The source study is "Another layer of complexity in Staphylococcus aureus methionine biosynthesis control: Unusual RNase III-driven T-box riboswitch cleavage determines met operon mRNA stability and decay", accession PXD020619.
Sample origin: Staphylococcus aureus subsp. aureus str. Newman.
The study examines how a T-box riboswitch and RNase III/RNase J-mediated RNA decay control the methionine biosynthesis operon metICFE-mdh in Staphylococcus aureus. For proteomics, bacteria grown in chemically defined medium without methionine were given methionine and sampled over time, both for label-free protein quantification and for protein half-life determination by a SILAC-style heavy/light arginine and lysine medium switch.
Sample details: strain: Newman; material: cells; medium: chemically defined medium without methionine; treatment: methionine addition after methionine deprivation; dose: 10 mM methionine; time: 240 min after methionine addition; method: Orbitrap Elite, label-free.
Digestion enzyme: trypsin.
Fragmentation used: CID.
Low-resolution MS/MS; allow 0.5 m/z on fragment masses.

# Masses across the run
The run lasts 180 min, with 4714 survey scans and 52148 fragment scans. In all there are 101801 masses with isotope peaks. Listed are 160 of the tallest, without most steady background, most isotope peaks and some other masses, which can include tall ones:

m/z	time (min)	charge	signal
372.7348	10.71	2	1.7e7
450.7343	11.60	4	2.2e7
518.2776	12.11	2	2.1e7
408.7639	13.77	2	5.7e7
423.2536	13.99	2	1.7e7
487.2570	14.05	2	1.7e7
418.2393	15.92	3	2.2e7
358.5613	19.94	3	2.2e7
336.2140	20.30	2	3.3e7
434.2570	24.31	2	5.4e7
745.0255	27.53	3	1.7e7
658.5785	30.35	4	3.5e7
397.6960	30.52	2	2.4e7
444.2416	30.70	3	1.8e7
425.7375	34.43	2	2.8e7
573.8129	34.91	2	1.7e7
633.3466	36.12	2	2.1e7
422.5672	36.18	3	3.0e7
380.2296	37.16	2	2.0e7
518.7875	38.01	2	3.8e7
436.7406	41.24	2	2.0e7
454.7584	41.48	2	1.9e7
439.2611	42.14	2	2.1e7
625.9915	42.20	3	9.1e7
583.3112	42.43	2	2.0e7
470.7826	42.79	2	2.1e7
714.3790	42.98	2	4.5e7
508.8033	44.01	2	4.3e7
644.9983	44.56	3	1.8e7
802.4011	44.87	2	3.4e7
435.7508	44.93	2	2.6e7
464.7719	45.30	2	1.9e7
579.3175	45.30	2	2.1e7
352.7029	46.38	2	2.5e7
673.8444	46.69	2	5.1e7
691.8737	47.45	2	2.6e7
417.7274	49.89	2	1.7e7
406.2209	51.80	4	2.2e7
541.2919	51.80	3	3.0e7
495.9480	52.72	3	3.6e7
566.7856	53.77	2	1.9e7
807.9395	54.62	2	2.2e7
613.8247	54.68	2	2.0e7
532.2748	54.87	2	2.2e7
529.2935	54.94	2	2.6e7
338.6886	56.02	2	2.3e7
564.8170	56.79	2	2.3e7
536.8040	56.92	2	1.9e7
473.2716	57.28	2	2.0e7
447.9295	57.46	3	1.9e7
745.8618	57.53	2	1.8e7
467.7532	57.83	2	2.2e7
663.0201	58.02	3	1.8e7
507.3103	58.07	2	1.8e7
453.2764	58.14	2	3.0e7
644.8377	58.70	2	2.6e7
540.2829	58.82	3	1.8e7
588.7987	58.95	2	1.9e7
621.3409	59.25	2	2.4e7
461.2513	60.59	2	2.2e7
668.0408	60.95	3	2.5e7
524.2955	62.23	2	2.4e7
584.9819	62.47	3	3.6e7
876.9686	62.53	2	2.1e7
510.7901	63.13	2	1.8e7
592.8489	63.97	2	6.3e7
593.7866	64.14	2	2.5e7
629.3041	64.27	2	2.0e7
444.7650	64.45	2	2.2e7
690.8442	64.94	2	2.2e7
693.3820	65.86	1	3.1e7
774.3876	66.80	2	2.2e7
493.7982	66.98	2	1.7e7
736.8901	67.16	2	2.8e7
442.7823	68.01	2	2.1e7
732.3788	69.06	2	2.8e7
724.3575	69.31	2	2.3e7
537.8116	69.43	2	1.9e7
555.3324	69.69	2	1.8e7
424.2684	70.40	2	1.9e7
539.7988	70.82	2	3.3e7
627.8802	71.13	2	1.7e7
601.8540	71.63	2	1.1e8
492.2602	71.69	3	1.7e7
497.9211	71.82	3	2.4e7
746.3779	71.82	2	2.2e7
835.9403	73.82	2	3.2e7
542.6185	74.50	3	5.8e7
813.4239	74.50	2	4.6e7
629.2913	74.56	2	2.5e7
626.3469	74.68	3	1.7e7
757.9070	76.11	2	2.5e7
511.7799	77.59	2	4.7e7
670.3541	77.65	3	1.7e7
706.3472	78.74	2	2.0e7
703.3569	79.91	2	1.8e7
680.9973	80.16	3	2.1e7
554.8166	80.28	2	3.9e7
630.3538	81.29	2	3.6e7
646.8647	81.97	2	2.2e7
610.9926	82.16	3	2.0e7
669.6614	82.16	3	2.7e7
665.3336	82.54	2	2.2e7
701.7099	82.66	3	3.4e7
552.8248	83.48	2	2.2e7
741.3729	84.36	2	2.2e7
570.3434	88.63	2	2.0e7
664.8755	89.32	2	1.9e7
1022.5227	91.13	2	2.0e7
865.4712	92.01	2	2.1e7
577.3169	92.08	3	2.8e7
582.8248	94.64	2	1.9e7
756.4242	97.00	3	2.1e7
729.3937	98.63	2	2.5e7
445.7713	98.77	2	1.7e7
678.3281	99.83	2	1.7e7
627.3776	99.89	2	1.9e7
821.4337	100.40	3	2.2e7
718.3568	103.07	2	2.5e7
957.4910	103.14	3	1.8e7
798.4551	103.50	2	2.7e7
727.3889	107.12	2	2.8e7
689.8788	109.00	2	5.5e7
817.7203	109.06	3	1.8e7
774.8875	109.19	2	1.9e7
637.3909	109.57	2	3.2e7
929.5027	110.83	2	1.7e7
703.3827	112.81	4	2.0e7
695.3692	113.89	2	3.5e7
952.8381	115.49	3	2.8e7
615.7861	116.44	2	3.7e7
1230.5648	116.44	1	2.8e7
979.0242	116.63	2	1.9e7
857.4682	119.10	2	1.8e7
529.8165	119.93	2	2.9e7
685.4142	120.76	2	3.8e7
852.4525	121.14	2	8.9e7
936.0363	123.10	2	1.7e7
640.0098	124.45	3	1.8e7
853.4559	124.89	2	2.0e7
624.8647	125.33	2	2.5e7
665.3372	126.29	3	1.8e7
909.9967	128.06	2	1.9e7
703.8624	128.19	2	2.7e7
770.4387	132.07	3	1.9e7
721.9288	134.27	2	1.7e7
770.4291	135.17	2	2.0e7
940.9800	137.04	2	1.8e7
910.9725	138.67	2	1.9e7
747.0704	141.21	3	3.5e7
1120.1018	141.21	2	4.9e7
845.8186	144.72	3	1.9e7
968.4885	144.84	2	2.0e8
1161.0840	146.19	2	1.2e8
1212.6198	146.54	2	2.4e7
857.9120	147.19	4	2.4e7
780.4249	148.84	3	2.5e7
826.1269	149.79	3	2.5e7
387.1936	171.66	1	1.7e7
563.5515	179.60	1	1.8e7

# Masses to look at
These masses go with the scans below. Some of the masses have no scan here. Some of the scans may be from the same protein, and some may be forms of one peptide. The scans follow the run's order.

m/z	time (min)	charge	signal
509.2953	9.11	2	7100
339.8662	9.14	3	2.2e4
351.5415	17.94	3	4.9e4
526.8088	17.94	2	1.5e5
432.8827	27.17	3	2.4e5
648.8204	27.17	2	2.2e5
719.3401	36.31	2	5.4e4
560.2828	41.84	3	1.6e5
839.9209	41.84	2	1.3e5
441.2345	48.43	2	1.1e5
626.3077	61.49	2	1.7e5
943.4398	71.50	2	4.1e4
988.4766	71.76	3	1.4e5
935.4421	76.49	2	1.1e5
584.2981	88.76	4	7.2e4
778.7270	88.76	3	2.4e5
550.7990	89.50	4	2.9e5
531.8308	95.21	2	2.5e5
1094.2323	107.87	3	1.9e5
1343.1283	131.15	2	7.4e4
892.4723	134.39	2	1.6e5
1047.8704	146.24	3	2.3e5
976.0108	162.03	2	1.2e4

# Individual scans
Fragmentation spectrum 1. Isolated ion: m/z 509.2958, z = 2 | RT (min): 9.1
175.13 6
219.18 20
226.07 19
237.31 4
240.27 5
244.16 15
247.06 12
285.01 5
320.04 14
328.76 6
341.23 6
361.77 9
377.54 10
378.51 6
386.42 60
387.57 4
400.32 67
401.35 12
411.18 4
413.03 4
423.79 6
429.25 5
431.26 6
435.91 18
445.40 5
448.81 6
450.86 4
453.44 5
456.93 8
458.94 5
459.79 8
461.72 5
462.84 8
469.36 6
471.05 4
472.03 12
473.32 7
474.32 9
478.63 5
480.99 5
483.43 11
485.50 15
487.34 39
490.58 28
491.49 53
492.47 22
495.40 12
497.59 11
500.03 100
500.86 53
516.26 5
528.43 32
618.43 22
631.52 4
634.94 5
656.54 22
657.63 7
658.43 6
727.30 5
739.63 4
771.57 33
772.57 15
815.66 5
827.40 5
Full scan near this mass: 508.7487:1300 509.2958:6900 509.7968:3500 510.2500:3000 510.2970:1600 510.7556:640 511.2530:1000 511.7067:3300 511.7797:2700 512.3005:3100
Matched peaks:
  175.13 y1 +R
  400.32 y3 +PQ
  528.43 y4 +K
  656.54 y5 +K
  328.76 y5++
  771.57 y6 +D
  386.42 y6++
  435.91 y7++ +V
  618.43 b5
  473.32 b4-NH3
  219.18 a2
  500.03 parent-H2O++
  401.35 y3 isotope
  657.63 y5 isotope
  772.57 y6 isotope
What it could be:
1) FVDKKPQR (confident)

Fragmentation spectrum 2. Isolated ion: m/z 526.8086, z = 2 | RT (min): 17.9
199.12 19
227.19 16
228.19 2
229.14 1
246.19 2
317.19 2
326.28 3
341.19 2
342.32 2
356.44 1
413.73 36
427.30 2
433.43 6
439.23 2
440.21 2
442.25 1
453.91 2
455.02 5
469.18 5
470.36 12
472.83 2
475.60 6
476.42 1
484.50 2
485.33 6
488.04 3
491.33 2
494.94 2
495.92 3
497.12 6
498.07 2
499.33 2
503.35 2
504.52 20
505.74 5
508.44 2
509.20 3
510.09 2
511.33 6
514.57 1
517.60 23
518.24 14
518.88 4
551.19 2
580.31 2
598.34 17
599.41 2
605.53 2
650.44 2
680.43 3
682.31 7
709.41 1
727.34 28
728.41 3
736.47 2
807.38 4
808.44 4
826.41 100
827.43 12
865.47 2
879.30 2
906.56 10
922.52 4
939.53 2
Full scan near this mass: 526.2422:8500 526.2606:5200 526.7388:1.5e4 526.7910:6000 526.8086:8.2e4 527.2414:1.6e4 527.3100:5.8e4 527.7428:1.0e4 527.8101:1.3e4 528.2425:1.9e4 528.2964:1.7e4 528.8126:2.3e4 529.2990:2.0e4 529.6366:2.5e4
Matched peaks:
  317.19 y3 +AVK
  511.33 y5 +GH
  598.34 y6 +S
  727.34 y7 +E
  826.41 y8 +V
  413.73 y8++
  939.53 y9 +I
  470.36 y9++
  227.19 b2 +II
  326.28 b3 +V
  736.47 b7
  807.38 b8 +A
  906.56 b9 +V
  922.52 y9-NH3
  199.12 a2
  517.60 parent-H2O++
  728.41 y7 isotope
  827.43 y8 isotope
What it could be:
1) IIVESGHAVK (confident)

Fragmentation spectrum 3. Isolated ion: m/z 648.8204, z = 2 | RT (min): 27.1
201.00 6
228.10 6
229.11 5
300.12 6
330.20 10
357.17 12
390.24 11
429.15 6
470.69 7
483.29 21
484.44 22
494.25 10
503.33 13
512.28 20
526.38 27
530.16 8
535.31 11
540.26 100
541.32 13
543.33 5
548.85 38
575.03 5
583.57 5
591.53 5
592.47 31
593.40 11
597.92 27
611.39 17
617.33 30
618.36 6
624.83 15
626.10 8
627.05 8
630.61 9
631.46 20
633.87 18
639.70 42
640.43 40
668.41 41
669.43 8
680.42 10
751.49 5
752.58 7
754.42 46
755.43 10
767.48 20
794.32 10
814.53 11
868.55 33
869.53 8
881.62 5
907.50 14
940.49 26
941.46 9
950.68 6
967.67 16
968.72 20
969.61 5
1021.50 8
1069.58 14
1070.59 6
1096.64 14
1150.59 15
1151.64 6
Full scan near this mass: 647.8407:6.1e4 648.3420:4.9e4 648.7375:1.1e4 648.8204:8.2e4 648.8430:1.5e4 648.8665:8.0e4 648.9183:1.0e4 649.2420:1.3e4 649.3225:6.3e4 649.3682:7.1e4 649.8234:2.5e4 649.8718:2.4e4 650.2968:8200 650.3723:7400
Matched peaks:
  390.24 y3 +NEK
  503.33 y4 +I
  617.33 y5 +N
  754.42 y6 +H
  940.49 y7 +W
  470.69 y7++
  1069.58 y8 +E
  535.31 y8++
  592.47 y9++ +N
  228.10 b2 +LN
  357.17 b3 +E
  543.33 b4 +W
  680.42 b5 +H
  794.32 b6 +N
  907.50 b7 +I
  1021.50 b8 +N
  1150.59 b9 +E
  526.38 b4-NH3 or y8-H2O++
  639.70 parent-H2O++
  618.36 y5 isotope
  755.43 y6 isotope
  941.46 y7 isotope
  1070.59 y8 isotope
  1151.64 b9 isotope
What it could be:
1) LNEWHNINEK (confident)

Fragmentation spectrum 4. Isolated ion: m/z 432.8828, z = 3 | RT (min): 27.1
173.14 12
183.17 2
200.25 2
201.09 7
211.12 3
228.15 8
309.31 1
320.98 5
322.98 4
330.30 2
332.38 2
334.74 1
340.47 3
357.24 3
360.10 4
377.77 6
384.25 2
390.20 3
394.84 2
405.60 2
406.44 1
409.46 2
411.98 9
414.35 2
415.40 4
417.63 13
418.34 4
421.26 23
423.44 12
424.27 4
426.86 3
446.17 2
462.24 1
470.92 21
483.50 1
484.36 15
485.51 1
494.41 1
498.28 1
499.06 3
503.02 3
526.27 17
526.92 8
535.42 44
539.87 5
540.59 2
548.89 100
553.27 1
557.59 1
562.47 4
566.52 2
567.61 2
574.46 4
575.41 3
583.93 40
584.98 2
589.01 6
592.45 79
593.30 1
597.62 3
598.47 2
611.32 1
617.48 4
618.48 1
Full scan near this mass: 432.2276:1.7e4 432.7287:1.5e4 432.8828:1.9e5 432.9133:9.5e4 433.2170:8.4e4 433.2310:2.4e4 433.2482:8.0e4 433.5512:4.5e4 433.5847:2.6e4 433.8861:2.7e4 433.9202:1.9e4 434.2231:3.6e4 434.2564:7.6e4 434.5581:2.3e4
The same neutral mass as scan 3, in a different charge state and at about the same time. Recurring here: scan 3's b2, b3, y3, y7++, y8++ and y9++.
Matched peaks:
  390.20 y3 +NEK
  377.77 y6++ +HNI
  470.92 y7++ +W
  535.42 y8++ +E
  592.45 y9++ +N
  228.15 b2 +LN
  357.24 b3 +E
  211.12 b2-NH3
  526.27 b4-NH3 or y8-H2O++
What it could be:
1) LNEWHNINEK (confident)

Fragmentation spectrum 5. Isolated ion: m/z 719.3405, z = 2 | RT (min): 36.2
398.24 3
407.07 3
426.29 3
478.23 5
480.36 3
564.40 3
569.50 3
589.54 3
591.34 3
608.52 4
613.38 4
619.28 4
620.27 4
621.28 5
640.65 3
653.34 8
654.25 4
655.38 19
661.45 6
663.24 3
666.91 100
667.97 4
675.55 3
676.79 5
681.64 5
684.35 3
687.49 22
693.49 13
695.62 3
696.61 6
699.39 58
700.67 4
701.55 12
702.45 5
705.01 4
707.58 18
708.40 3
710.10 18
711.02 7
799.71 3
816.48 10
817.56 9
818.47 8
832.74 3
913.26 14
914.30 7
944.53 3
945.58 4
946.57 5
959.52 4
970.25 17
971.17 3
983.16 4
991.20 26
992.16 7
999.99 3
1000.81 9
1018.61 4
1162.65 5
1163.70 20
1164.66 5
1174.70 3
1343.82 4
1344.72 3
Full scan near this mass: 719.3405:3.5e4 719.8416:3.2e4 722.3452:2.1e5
Matched peaks: nothing assigned
What it could be: unassigned

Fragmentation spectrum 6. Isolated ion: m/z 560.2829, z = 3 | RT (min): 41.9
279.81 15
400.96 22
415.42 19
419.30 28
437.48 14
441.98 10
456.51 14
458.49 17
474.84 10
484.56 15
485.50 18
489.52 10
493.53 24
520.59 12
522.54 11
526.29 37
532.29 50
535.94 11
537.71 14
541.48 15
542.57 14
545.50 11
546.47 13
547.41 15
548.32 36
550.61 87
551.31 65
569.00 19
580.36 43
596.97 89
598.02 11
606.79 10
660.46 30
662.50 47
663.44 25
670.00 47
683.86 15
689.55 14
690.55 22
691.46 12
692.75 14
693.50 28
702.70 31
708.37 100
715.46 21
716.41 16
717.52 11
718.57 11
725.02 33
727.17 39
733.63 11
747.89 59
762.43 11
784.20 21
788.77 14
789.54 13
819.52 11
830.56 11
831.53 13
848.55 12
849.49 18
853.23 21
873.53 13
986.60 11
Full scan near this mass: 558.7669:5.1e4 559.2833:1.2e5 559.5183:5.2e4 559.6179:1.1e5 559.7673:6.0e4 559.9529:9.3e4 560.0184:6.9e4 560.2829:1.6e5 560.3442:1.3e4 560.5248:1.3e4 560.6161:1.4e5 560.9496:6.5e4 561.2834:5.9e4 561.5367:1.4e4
Matched peaks:
  580.36 y5
  693.50 y6 +L
  532.29 y9++ +KEI
  747.89 y13++
  873.53 b8
  437.48 b8++
  986.60 b9 +I
  550.61 b10++ +L
What it could be:
1) ALSSEQKEILSDAC[Carbamidomethyl]K (confident)

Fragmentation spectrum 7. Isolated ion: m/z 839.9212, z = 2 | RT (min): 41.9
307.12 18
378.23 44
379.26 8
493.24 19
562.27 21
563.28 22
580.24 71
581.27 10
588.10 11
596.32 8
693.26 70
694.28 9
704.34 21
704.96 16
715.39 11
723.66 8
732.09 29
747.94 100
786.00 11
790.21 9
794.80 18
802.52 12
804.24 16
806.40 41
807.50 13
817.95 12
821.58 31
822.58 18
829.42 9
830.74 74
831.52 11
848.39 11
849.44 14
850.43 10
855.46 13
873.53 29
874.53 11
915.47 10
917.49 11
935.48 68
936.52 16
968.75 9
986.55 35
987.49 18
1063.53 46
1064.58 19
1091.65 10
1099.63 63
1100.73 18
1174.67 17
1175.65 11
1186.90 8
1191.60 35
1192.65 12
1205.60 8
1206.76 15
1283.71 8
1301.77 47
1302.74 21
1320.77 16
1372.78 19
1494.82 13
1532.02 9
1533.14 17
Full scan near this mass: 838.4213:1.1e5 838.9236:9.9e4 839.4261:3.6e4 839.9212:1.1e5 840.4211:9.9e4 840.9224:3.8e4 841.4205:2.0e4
The same neutral mass as scan 6, in a different charge state and at about the same time. Recurring here: that scan's b8, b9, y5, y6 and y13++.
Matched peaks:
  307.12 y2 +C[Carbamidomethyl]K
  378.23 y3 +A
  493.24 y4 +D
  580.24 y5 +S
  693.26 y6 +L
  806.40 y7 +I
  935.48 y8 +E
  1063.53 y9 +K
  1191.60 y10 +Q
  596.32 y10++
  1320.77 y11 +E
  704.34 y12++ +S
  1494.82 y13 +S
  747.94 y13++
  873.53 b8
  986.55 b9 +I
  1099.63 b10 +L
  1301.77 b12 +SD
  1372.78 b13 +A
  562.27 y5-H2O
  563.28 y5-NH3
  917.49 y8-H2O
  855.46 b8-H2O
  1283.71 b12-H2O
  830.74 parent-H2O++
  379.26 y3 isotope
  581.27 y5 isotope
  694.28 y6 isotope
  807.50 y7 isotope
  874.53 b8 isotope
  936.52 y8 isotope
  987.49 b9 isotope
  1064.58 y9 isotope
  1100.73 b10 isotope
  1192.65 y10 isotope
  1302.74 b12 isotope
What it could be:
1) ALSSEQKEILSDAC[Carbamidomethyl]K (confident)

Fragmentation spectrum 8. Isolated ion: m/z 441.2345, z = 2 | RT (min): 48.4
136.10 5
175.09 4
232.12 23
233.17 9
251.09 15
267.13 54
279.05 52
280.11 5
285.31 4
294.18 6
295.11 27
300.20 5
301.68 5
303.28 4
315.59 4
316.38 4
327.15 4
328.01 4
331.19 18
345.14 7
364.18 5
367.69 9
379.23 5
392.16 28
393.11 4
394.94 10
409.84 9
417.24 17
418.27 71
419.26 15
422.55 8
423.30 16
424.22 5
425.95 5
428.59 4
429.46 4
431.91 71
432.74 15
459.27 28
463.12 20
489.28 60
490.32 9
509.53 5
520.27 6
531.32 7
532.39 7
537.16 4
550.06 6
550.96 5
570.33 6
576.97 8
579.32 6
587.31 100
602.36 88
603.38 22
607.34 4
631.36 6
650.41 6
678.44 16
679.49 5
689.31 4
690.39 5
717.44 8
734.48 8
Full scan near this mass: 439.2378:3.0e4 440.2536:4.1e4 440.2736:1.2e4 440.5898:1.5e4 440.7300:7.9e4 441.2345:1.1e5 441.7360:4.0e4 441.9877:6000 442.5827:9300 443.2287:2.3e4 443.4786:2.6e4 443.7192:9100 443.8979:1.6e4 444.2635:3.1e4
Matched peaks:
  175.09 y1 +R
  232.12 y2 +G
  345.14 y3 +L
  459.27 y4 +N
  587.31 y5 +Q
  294.18 y5++
  734.48 y6 +F
  367.69 y6++
  295.11 b2 +FF
  423.30 b3 +Q
  537.16 b4 +N
  650.41 b5 +L
  327.15 y3-H2O
  570.33 y5-NH3
  520.27 b4-NH3
  689.31 b6-H2O
  690.39 b6-NH3
  267.13 a2
  431.91 parent-H2O++
  424.22 b3 isotope
What it could be:
1) FFQNLGR (probable)

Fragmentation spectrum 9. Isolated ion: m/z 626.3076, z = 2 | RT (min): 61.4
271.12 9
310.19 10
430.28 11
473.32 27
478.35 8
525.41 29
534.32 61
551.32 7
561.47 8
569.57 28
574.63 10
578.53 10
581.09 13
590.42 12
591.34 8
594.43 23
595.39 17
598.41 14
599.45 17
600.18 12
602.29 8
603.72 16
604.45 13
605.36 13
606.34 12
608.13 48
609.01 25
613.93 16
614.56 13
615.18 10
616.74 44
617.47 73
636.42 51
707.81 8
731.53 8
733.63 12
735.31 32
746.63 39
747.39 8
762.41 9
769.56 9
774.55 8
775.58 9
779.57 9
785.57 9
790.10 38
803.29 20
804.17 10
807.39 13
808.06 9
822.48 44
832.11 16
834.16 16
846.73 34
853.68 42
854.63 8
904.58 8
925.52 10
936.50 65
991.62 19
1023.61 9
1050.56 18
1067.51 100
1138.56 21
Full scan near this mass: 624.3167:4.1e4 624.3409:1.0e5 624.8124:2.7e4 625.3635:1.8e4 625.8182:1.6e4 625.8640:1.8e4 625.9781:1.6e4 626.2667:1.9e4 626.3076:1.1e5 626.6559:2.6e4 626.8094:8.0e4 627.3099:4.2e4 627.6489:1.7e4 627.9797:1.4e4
Matched peaks:
  310.19 y2 +YK
  473.32 y3 +Y
  636.42 y4 +Y
  735.31 y5 +V
  822.48 y6 +S
  936.50 y7 +N
  1067.51 y8 +M
  534.32 y8++
  1138.56 y9 +A
  430.28 b4
  779.57 b7 +SVY
  1050.56 y8-NH3
  598.41 b6-H2O
  762.41 b7-NH3
  925.52 b8-NH3
  617.47 parent-H2O++
What it could be:
1) LAMNSVYYYK (confident)

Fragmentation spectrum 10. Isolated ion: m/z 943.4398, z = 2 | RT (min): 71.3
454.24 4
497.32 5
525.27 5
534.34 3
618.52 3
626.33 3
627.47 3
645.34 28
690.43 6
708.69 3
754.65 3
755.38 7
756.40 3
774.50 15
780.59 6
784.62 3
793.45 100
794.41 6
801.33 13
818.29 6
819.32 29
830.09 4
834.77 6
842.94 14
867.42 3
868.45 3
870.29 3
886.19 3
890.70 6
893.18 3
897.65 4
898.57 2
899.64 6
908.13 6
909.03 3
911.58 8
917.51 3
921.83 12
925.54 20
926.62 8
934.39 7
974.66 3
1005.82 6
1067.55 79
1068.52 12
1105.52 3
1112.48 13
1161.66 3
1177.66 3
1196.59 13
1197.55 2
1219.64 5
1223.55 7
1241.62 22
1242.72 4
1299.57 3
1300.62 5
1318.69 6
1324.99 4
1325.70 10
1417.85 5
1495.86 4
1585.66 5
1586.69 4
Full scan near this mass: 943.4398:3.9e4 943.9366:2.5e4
Matched peaks:
  645.34 y6
  774.50 y7 +E
  1067.55 y10 +PPV
  534.34 y10++
  1196.59 y11 +E
  1325.70 y12 +E
  1495.86 y14 +GL
  690.43 b7
  819.32 b8 +E
  1112.48 b11 +PPV
  1241.62 b12 +E
  801.33 b8-H2O
  1223.55 b12-H2O
  934.39 parent-H2O++
  1068.52 y10 isotope
  1197.55 y11 isotope
  1242.72 b12 isotope
What it could be:
1) M[Oxidation]AGDGLEEPPVEPGMNVK (probable)

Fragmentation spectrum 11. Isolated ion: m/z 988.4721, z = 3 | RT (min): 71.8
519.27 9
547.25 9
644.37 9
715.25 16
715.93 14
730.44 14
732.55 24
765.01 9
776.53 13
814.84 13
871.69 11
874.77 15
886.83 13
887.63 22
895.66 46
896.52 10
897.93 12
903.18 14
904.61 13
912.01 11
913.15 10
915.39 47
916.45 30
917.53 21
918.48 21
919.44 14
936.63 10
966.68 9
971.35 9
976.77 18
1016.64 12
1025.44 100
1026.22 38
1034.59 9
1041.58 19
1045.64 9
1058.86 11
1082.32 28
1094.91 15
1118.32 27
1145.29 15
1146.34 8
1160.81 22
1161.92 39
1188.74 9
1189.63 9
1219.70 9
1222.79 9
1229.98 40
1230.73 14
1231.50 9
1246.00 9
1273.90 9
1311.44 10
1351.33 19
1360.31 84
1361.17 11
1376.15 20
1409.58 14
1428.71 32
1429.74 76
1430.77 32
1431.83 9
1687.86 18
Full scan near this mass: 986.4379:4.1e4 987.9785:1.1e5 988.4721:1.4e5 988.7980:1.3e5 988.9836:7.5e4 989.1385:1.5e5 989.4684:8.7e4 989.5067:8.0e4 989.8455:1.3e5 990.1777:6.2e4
Matched peaks:
  776.53 y8
  904.61 y9 +Q
  1041.58 y10 +H
  732.55 y14++
  871.69 y16++ +YD
  976.77 y18++ +PL
  1025.44 y19++ +P
  1082.32 y20++ +N
  1229.98 y23++ +HSA
  1311.44 y24++ +Y
  730.44 b6
  915.39 b8 +AN
  1094.91 b19++
  1145.29 b20++ +T
  1273.90 b23++ +SLG
  1409.58 b26++ +GDV
  1188.74 y11 or b21++
  916.45 b8 isotope
What it could be:
1) [Carbamidomethyl]-GVEYHSANPPLYDSSTFHQTSLGGDVK (unlikely)
2) GVEYH[Carbamidomethyl]SANPPLYDSSTFHQTSLGGDVK (unlikely)
3) GVE[Carbamidomethyl]YHSANPPLYDSSTFHQTSLGGDVK (unlikely)

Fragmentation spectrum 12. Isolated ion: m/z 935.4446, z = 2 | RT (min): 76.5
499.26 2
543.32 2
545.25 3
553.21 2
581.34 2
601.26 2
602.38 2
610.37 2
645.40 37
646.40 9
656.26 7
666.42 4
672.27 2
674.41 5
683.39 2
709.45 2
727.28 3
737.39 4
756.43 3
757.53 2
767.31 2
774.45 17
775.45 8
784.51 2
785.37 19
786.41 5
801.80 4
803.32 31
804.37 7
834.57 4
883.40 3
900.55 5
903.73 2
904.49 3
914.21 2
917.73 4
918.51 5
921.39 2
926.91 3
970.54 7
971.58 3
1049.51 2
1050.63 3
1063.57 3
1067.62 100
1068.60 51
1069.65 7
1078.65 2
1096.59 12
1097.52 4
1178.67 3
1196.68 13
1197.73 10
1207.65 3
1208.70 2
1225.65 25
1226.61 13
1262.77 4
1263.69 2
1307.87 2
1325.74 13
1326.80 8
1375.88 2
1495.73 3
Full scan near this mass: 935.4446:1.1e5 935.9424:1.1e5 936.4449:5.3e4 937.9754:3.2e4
Relative to scan 10, this peptide measures about 15.99 Da lighter. Shared peaks include scan 10's y6, y7, y10, y11, y12 and y14. Shifted by that mass: that scan's b7 to 674.41, b8 to 803.32, b11 to 1096.59, b12 to 1225.65.
Matched peaks:
  645.40 y6
  774.45 y7 +E
  970.54 y9 +PV
  1067.62 y10 +P
  1196.68 y11 +E
  1325.74 y12 +E
  1495.73 y14 +GL
  834.57 y16++ +GD
  545.25 b6
  674.41 b7 +E
  803.32 b8 +E
  900.55 b9 +P
  1096.59 b11 +PV
  1225.65 b12 +E
  756.43 y7-H2O
  1050.63 y10-NH3
  1178.67 y11-H2O
  656.26 b7-H2O
  785.37 b8-H2O
  1078.65 b11-H2O
  1207.65 b12-H2O
  804.37 b8 isotope
  971.58 y9 isotope
  1068.60 y10 isotope
  1097.52 b11 isotope
  1197.73 y11 isotope
  1208.70 b12-H2O isotope
  1226.61 b12 isotope
  1326.80 y12 isotope
What it could be:
1) MAGDGLEEPPVEPGMNVK (probable)

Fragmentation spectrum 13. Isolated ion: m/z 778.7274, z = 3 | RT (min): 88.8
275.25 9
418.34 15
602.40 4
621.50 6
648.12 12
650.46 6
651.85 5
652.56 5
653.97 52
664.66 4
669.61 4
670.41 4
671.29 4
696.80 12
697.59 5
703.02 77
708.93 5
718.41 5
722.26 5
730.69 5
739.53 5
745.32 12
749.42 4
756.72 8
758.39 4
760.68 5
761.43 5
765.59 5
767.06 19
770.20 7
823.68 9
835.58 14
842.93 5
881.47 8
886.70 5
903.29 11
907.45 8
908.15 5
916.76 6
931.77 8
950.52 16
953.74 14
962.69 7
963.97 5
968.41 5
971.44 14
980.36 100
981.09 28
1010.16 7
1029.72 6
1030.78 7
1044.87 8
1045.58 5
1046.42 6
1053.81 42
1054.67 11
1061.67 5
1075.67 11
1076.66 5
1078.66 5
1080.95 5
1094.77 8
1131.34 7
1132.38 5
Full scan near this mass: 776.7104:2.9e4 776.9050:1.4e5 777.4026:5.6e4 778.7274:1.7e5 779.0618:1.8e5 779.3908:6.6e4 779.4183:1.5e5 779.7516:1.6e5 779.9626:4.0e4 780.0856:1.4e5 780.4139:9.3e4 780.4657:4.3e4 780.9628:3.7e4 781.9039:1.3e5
Matched peaks:
  275.25 y2 +KK
  650.46 y5 +FLD
  835.58 y7 +GQ
  418.34 y7++
  950.52 y8 +D
  1078.66 y9 +Q
  823.68 y13++
  931.77 y15++ +TD
  653.97 y16+++ +P
  1053.81 y17++ +F
  703.02 y17+++
  842.93 b14++
  1075.67 b9-H2O
  971.44 y16-H2O++ or y16-NH3++
  980.36 y16++ or b8
  1076.66 b9-H2O isotope
What it could be:
1) EVFPTDKYLYQDGQFLDKK (confident)

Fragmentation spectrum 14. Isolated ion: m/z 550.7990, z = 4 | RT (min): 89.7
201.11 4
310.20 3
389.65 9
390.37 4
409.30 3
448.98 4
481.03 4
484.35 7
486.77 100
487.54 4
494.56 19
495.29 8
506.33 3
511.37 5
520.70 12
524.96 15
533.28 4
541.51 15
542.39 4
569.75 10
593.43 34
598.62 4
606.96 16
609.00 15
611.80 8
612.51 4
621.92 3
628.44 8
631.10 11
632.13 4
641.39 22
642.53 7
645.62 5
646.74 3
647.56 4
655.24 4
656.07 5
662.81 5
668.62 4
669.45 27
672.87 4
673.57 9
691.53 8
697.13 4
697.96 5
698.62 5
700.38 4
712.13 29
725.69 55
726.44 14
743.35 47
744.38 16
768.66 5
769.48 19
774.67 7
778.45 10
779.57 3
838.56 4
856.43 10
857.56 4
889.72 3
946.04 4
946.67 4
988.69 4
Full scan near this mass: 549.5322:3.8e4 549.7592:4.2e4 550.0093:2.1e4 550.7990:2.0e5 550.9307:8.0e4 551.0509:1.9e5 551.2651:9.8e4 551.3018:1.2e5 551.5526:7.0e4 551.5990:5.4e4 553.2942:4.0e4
Matched peaks:
  310.20 y2 +YK
  641.39 y5 +FAI
  778.45 y6 +H
  389.65 y6++
  988.69 y8 +PI
  609.00 y10++ +DI
  672.87 y11++ +K
  486.77 y12+++ +L
  524.96 y13+++ +D
  628.44 b5
  743.35 b6 +D
  856.43 b7 +L
  606.96 b10++ +KDI
  712.13 b12++ +PI
  520.70 b13+++ +H
  569.75 b14+++ +F
  593.43 b15+++ +A
  946.04 b16++ +I
  631.10 b16+++
  495.29 b4-H2O
  541.51 b9-H2O++
  642.53 y5 isotope
  744.38 b6 isotope
  779.57 y6 isotope
  857.56 b7 isotope
What it could be:
1) LRENDDLKDIPIHFAIYK (confident)

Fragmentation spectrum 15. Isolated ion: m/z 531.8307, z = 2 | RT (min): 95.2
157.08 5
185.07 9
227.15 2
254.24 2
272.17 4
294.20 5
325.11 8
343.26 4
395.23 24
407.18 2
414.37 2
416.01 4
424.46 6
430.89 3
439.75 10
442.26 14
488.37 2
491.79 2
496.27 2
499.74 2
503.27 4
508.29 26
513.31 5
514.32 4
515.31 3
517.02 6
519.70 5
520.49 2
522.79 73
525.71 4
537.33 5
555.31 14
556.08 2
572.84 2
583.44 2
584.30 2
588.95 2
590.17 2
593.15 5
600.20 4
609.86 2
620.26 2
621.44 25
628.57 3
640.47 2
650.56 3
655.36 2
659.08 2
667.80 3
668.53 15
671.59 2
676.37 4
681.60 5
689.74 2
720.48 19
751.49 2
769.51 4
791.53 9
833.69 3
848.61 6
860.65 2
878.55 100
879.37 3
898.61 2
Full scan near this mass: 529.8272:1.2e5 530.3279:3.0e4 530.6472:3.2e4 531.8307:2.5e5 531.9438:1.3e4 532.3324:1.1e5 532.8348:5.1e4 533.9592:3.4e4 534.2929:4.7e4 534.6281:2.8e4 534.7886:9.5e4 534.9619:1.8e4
Matched peaks:
  294.20 y2 +FK
  395.23 y3 +T
  508.29 y4 +L
  621.44 y5 +L
  720.48 y6 +V
  791.53 y7 +A
  878.55 y8 +S
  439.75 y8++
  185.07 b2 +AI
  272.17 b3 +S
  343.26 b4 +A
  442.26 b5 +V
  555.31 b6 +L
  668.53 b7 +L
  769.51 b8 +T
  325.11 b4-H2O
  537.33 b6-H2O
  157.08 a2
  522.79 parent-H2O++
  879.37 y8 isotope
What it could be:
1) AISAVLLTFK (confident)

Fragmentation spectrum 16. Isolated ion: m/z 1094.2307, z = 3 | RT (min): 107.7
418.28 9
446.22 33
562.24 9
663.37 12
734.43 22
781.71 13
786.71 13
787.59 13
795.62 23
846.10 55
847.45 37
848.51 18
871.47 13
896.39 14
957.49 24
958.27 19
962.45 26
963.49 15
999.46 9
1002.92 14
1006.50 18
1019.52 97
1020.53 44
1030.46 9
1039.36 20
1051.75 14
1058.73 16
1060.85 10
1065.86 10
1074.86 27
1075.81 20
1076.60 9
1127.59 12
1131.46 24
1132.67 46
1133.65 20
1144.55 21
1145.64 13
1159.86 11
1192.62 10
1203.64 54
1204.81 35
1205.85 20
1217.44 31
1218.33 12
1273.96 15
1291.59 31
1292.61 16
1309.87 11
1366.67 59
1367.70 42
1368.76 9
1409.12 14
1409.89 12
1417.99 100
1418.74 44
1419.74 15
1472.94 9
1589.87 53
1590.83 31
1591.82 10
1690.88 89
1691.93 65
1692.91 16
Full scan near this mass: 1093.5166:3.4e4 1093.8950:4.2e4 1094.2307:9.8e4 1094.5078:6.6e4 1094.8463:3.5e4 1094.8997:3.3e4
Matched peaks: nothing assigned
What it could be: no reliable match

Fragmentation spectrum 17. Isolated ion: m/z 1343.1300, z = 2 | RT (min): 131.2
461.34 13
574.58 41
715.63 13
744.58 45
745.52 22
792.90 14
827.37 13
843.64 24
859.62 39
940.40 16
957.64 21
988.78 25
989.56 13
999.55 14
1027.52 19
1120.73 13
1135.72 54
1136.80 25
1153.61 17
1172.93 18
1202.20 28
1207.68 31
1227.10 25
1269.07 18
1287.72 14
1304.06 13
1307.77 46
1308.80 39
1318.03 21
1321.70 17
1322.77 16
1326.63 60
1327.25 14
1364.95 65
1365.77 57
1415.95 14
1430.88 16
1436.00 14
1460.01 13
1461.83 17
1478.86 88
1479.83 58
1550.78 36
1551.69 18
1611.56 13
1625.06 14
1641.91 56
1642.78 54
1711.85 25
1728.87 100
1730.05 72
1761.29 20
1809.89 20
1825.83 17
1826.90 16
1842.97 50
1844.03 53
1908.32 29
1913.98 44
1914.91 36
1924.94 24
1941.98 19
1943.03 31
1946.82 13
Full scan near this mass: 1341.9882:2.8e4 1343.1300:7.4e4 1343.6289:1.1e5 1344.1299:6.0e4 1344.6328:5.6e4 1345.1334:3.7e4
Matched peaks:
  461.34 y4
  574.58 y5 +L
  744.58 y7 +GL
  859.62 y8 +D
  988.78 y9 +E
  1135.72 y10 +F
  1307.77 y12 +GD
  1364.95 y13 +G
  1478.86 y14 +N
  1641.91 y15 +Y
  1728.87 y16 +S
  1842.97 y17 +N
  1913.98 y18 +A
  843.64 b8
  957.64 b9 +N
  1207.68 b11 +SY
  1321.70 b12 +N
  1550.78 b15 +GGD
  1826.90 b17 +FE
  1941.98 b18 +D
  1461.83 y14-NH3
  1711.85 y16-NH3
  940.40 b9-NH3
  1027.52 b10-NH3
  1809.89 b17-NH3
  1924.94 b18-NH3
  745.52 y7 isotope
  1136.80 y10 isotope
  1308.80 y12 isotope
  1322.77 b12 isotope
  1365.77 y13 isotope
  1479.83 y14 isotope
  1551.69 b15 isotope
  1642.78 y15 isotope
  1730.05 y16 isotope
  1844.03 y17 isotope
  1914.91 y18 isotope
What it could be:
1) GLLQDNMANSYNGGDFEDGLLNLSK (confident)

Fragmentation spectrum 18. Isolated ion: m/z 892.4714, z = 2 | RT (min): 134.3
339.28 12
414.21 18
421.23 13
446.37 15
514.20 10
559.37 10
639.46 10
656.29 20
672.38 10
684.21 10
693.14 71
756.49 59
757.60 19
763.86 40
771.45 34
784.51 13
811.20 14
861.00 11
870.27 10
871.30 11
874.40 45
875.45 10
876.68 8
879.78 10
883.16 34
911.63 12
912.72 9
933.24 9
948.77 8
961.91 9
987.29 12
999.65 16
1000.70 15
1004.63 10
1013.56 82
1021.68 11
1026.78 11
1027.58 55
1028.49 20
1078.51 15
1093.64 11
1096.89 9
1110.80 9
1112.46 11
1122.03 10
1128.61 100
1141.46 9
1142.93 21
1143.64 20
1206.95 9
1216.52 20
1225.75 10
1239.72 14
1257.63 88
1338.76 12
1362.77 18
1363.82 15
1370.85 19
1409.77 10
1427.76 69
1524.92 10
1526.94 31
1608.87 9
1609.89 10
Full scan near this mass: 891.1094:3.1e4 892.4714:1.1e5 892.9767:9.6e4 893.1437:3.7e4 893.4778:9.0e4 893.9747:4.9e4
Matched peaks:
  446.37 y4
  559.37 y5 +I
  672.38 y6 +L
  1013.56 y9 +PDE
  1128.61 y10 +D
  1257.63 y11 +E
  1370.85 y12 +L
  1427.76 y13 +G
  1526.94 y14 +V
  763.86 y14++
  414.21 b4
  656.29 b6 +LE
  771.45 b7 +D
  1112.46 b10 +PDE
  1225.75 b11 +L
  1338.76 b12 +I
  1409.77 b13 +A
  1524.92 b14 +D
  784.51 y7-NH3
  339.28 b3-H2O
  1609.89 a15
  883.16 parent-H2O++
What it could be:
1) [Carbamidomethyl]-LSVGLEDPDELIADIK (possible)

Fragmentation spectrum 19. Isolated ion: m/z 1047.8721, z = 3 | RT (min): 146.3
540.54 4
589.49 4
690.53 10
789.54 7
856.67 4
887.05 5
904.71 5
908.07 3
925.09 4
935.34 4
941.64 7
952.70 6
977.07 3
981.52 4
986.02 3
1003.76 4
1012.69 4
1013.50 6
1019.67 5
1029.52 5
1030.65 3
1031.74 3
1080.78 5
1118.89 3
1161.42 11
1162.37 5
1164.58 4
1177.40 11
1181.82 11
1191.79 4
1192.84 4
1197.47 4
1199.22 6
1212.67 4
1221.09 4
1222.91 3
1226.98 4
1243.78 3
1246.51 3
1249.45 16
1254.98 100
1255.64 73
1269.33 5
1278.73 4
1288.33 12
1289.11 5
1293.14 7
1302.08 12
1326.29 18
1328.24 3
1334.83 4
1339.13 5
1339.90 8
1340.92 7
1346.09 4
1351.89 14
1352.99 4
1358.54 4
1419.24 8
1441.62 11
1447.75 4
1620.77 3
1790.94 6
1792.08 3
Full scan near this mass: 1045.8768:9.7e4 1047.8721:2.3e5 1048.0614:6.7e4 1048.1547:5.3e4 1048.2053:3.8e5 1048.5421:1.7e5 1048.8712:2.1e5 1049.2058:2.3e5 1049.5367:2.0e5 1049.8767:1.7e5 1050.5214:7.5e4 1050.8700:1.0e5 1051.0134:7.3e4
Matched peaks:
  589.49 y5
  690.53 y6 +T
  789.54 y7 +V
  952.70 y8 +Y
  1080.78 y9 +Q
  1181.82 y10 +T
  1351.89 y12 +GI
  1302.08 y23++
  1358.54 y24++ +L
  540.54 b5
  1191.79 b10
  1031.74 b19++
  1177.40 b21++ +QY
  1226.98 b22++ +V
  1441.62 b26++
  1334.83 y12-NH3
  1192.84 b10 isotope
  1352.99 y12 isotope
What it could be:
1) LVVDLPIDYYGQAETIGITQYVTEQANK (probable)

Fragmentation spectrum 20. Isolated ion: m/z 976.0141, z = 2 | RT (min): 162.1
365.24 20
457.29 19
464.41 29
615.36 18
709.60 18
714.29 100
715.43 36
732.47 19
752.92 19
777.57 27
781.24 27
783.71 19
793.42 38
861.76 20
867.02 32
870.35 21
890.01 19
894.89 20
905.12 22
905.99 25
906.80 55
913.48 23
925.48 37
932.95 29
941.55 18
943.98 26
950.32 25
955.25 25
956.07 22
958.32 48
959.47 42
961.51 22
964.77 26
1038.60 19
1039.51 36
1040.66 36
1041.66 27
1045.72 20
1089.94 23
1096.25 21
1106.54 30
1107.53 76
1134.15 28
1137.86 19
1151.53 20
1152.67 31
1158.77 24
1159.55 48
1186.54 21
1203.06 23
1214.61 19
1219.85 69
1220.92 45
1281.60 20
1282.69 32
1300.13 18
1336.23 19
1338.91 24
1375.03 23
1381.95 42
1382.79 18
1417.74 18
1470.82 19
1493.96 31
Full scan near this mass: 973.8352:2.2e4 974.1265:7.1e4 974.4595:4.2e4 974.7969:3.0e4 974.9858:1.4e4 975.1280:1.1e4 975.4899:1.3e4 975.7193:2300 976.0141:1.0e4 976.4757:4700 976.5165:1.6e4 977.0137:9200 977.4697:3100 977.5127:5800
Matched peaks: nothing assigned
What it could be: unidentified

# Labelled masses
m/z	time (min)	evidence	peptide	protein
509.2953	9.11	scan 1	FVDKKPQR	camS
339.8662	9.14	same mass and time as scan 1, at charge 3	FVDKKPQR	camS
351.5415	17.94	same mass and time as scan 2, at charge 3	IIVESGHAVK	tarI2
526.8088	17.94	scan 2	IIVESGHAVK	tarI2
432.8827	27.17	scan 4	LNEWHNINEK	camS
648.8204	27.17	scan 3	LNEWHNINEK	camS
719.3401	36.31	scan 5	unknown	-
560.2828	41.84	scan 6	ALSSEQKEILSDAC[Carbamidomethyl]K	tarI2
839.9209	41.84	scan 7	ALSSEQKEILSDAC[Carbamidomethyl]K	tarI2
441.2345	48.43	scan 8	FFQNLGR	PTS system, N-acetylglucosamine-specific IIBC component (A0A0H3KH20)
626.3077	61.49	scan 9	LAMNSVYYYK	camS
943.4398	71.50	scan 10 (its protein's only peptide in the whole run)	M[Oxidation]AGDGLEEPPVEPGMNVK	SAV1262 (rests on one peptide)
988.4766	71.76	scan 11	[Carbamidomethyl]-GVEYHSANPPLYDSSTFHQTSLGGDVK (only a guess)	cysteine-S-conjugate beta-lyase (A0A0H3K6W7), if the peptide is right
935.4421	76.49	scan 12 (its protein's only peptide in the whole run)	MAGDGLEEPPVEPGMNVK	SAV1262 (rests on one peptide)
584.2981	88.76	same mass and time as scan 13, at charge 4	EVFPTDKYLYQDGQFLDKK	camS
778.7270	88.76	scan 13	EVFPTDKYLYQDGQFLDKK	camS
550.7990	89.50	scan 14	LRENDDLKDIPIHFAIYK	camS
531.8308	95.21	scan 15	AISAVLLTFK	cysteine-S-conjugate beta-lyase (A0A0H3K6W7)
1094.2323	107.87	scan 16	unknown	-
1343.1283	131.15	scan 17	GLLQDNMANSYNGGDFEDGLLNLSK	camS
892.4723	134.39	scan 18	[Carbamidomethyl]-LSVGLEDPDELIADIK (uncertain)	cysteine-S-conjugate beta-lyase (A0A0H3K6W7), if the peptide is right
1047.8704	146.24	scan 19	LVVDLPIDYYGQAETIGITQYVTEQANK	camS
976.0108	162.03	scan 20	unknown	-

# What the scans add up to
- Scans 1, 3, 4, 9, 13, 14, 17 and 19: 7 peptides of CamS sex pheromone cAM373 (camS, A0A0H3KHJ9). These scans cover residues 67-110, 191-200, 232-249, 274-283 and 326-361 of its 399 residues.
- Scans 2, 6 and 7: 2 peptides of Ribitol-5-phosphate cytidylyltransferase 2 (tarI2, P65176). These scans cover residues 183-207 of its 238 residues.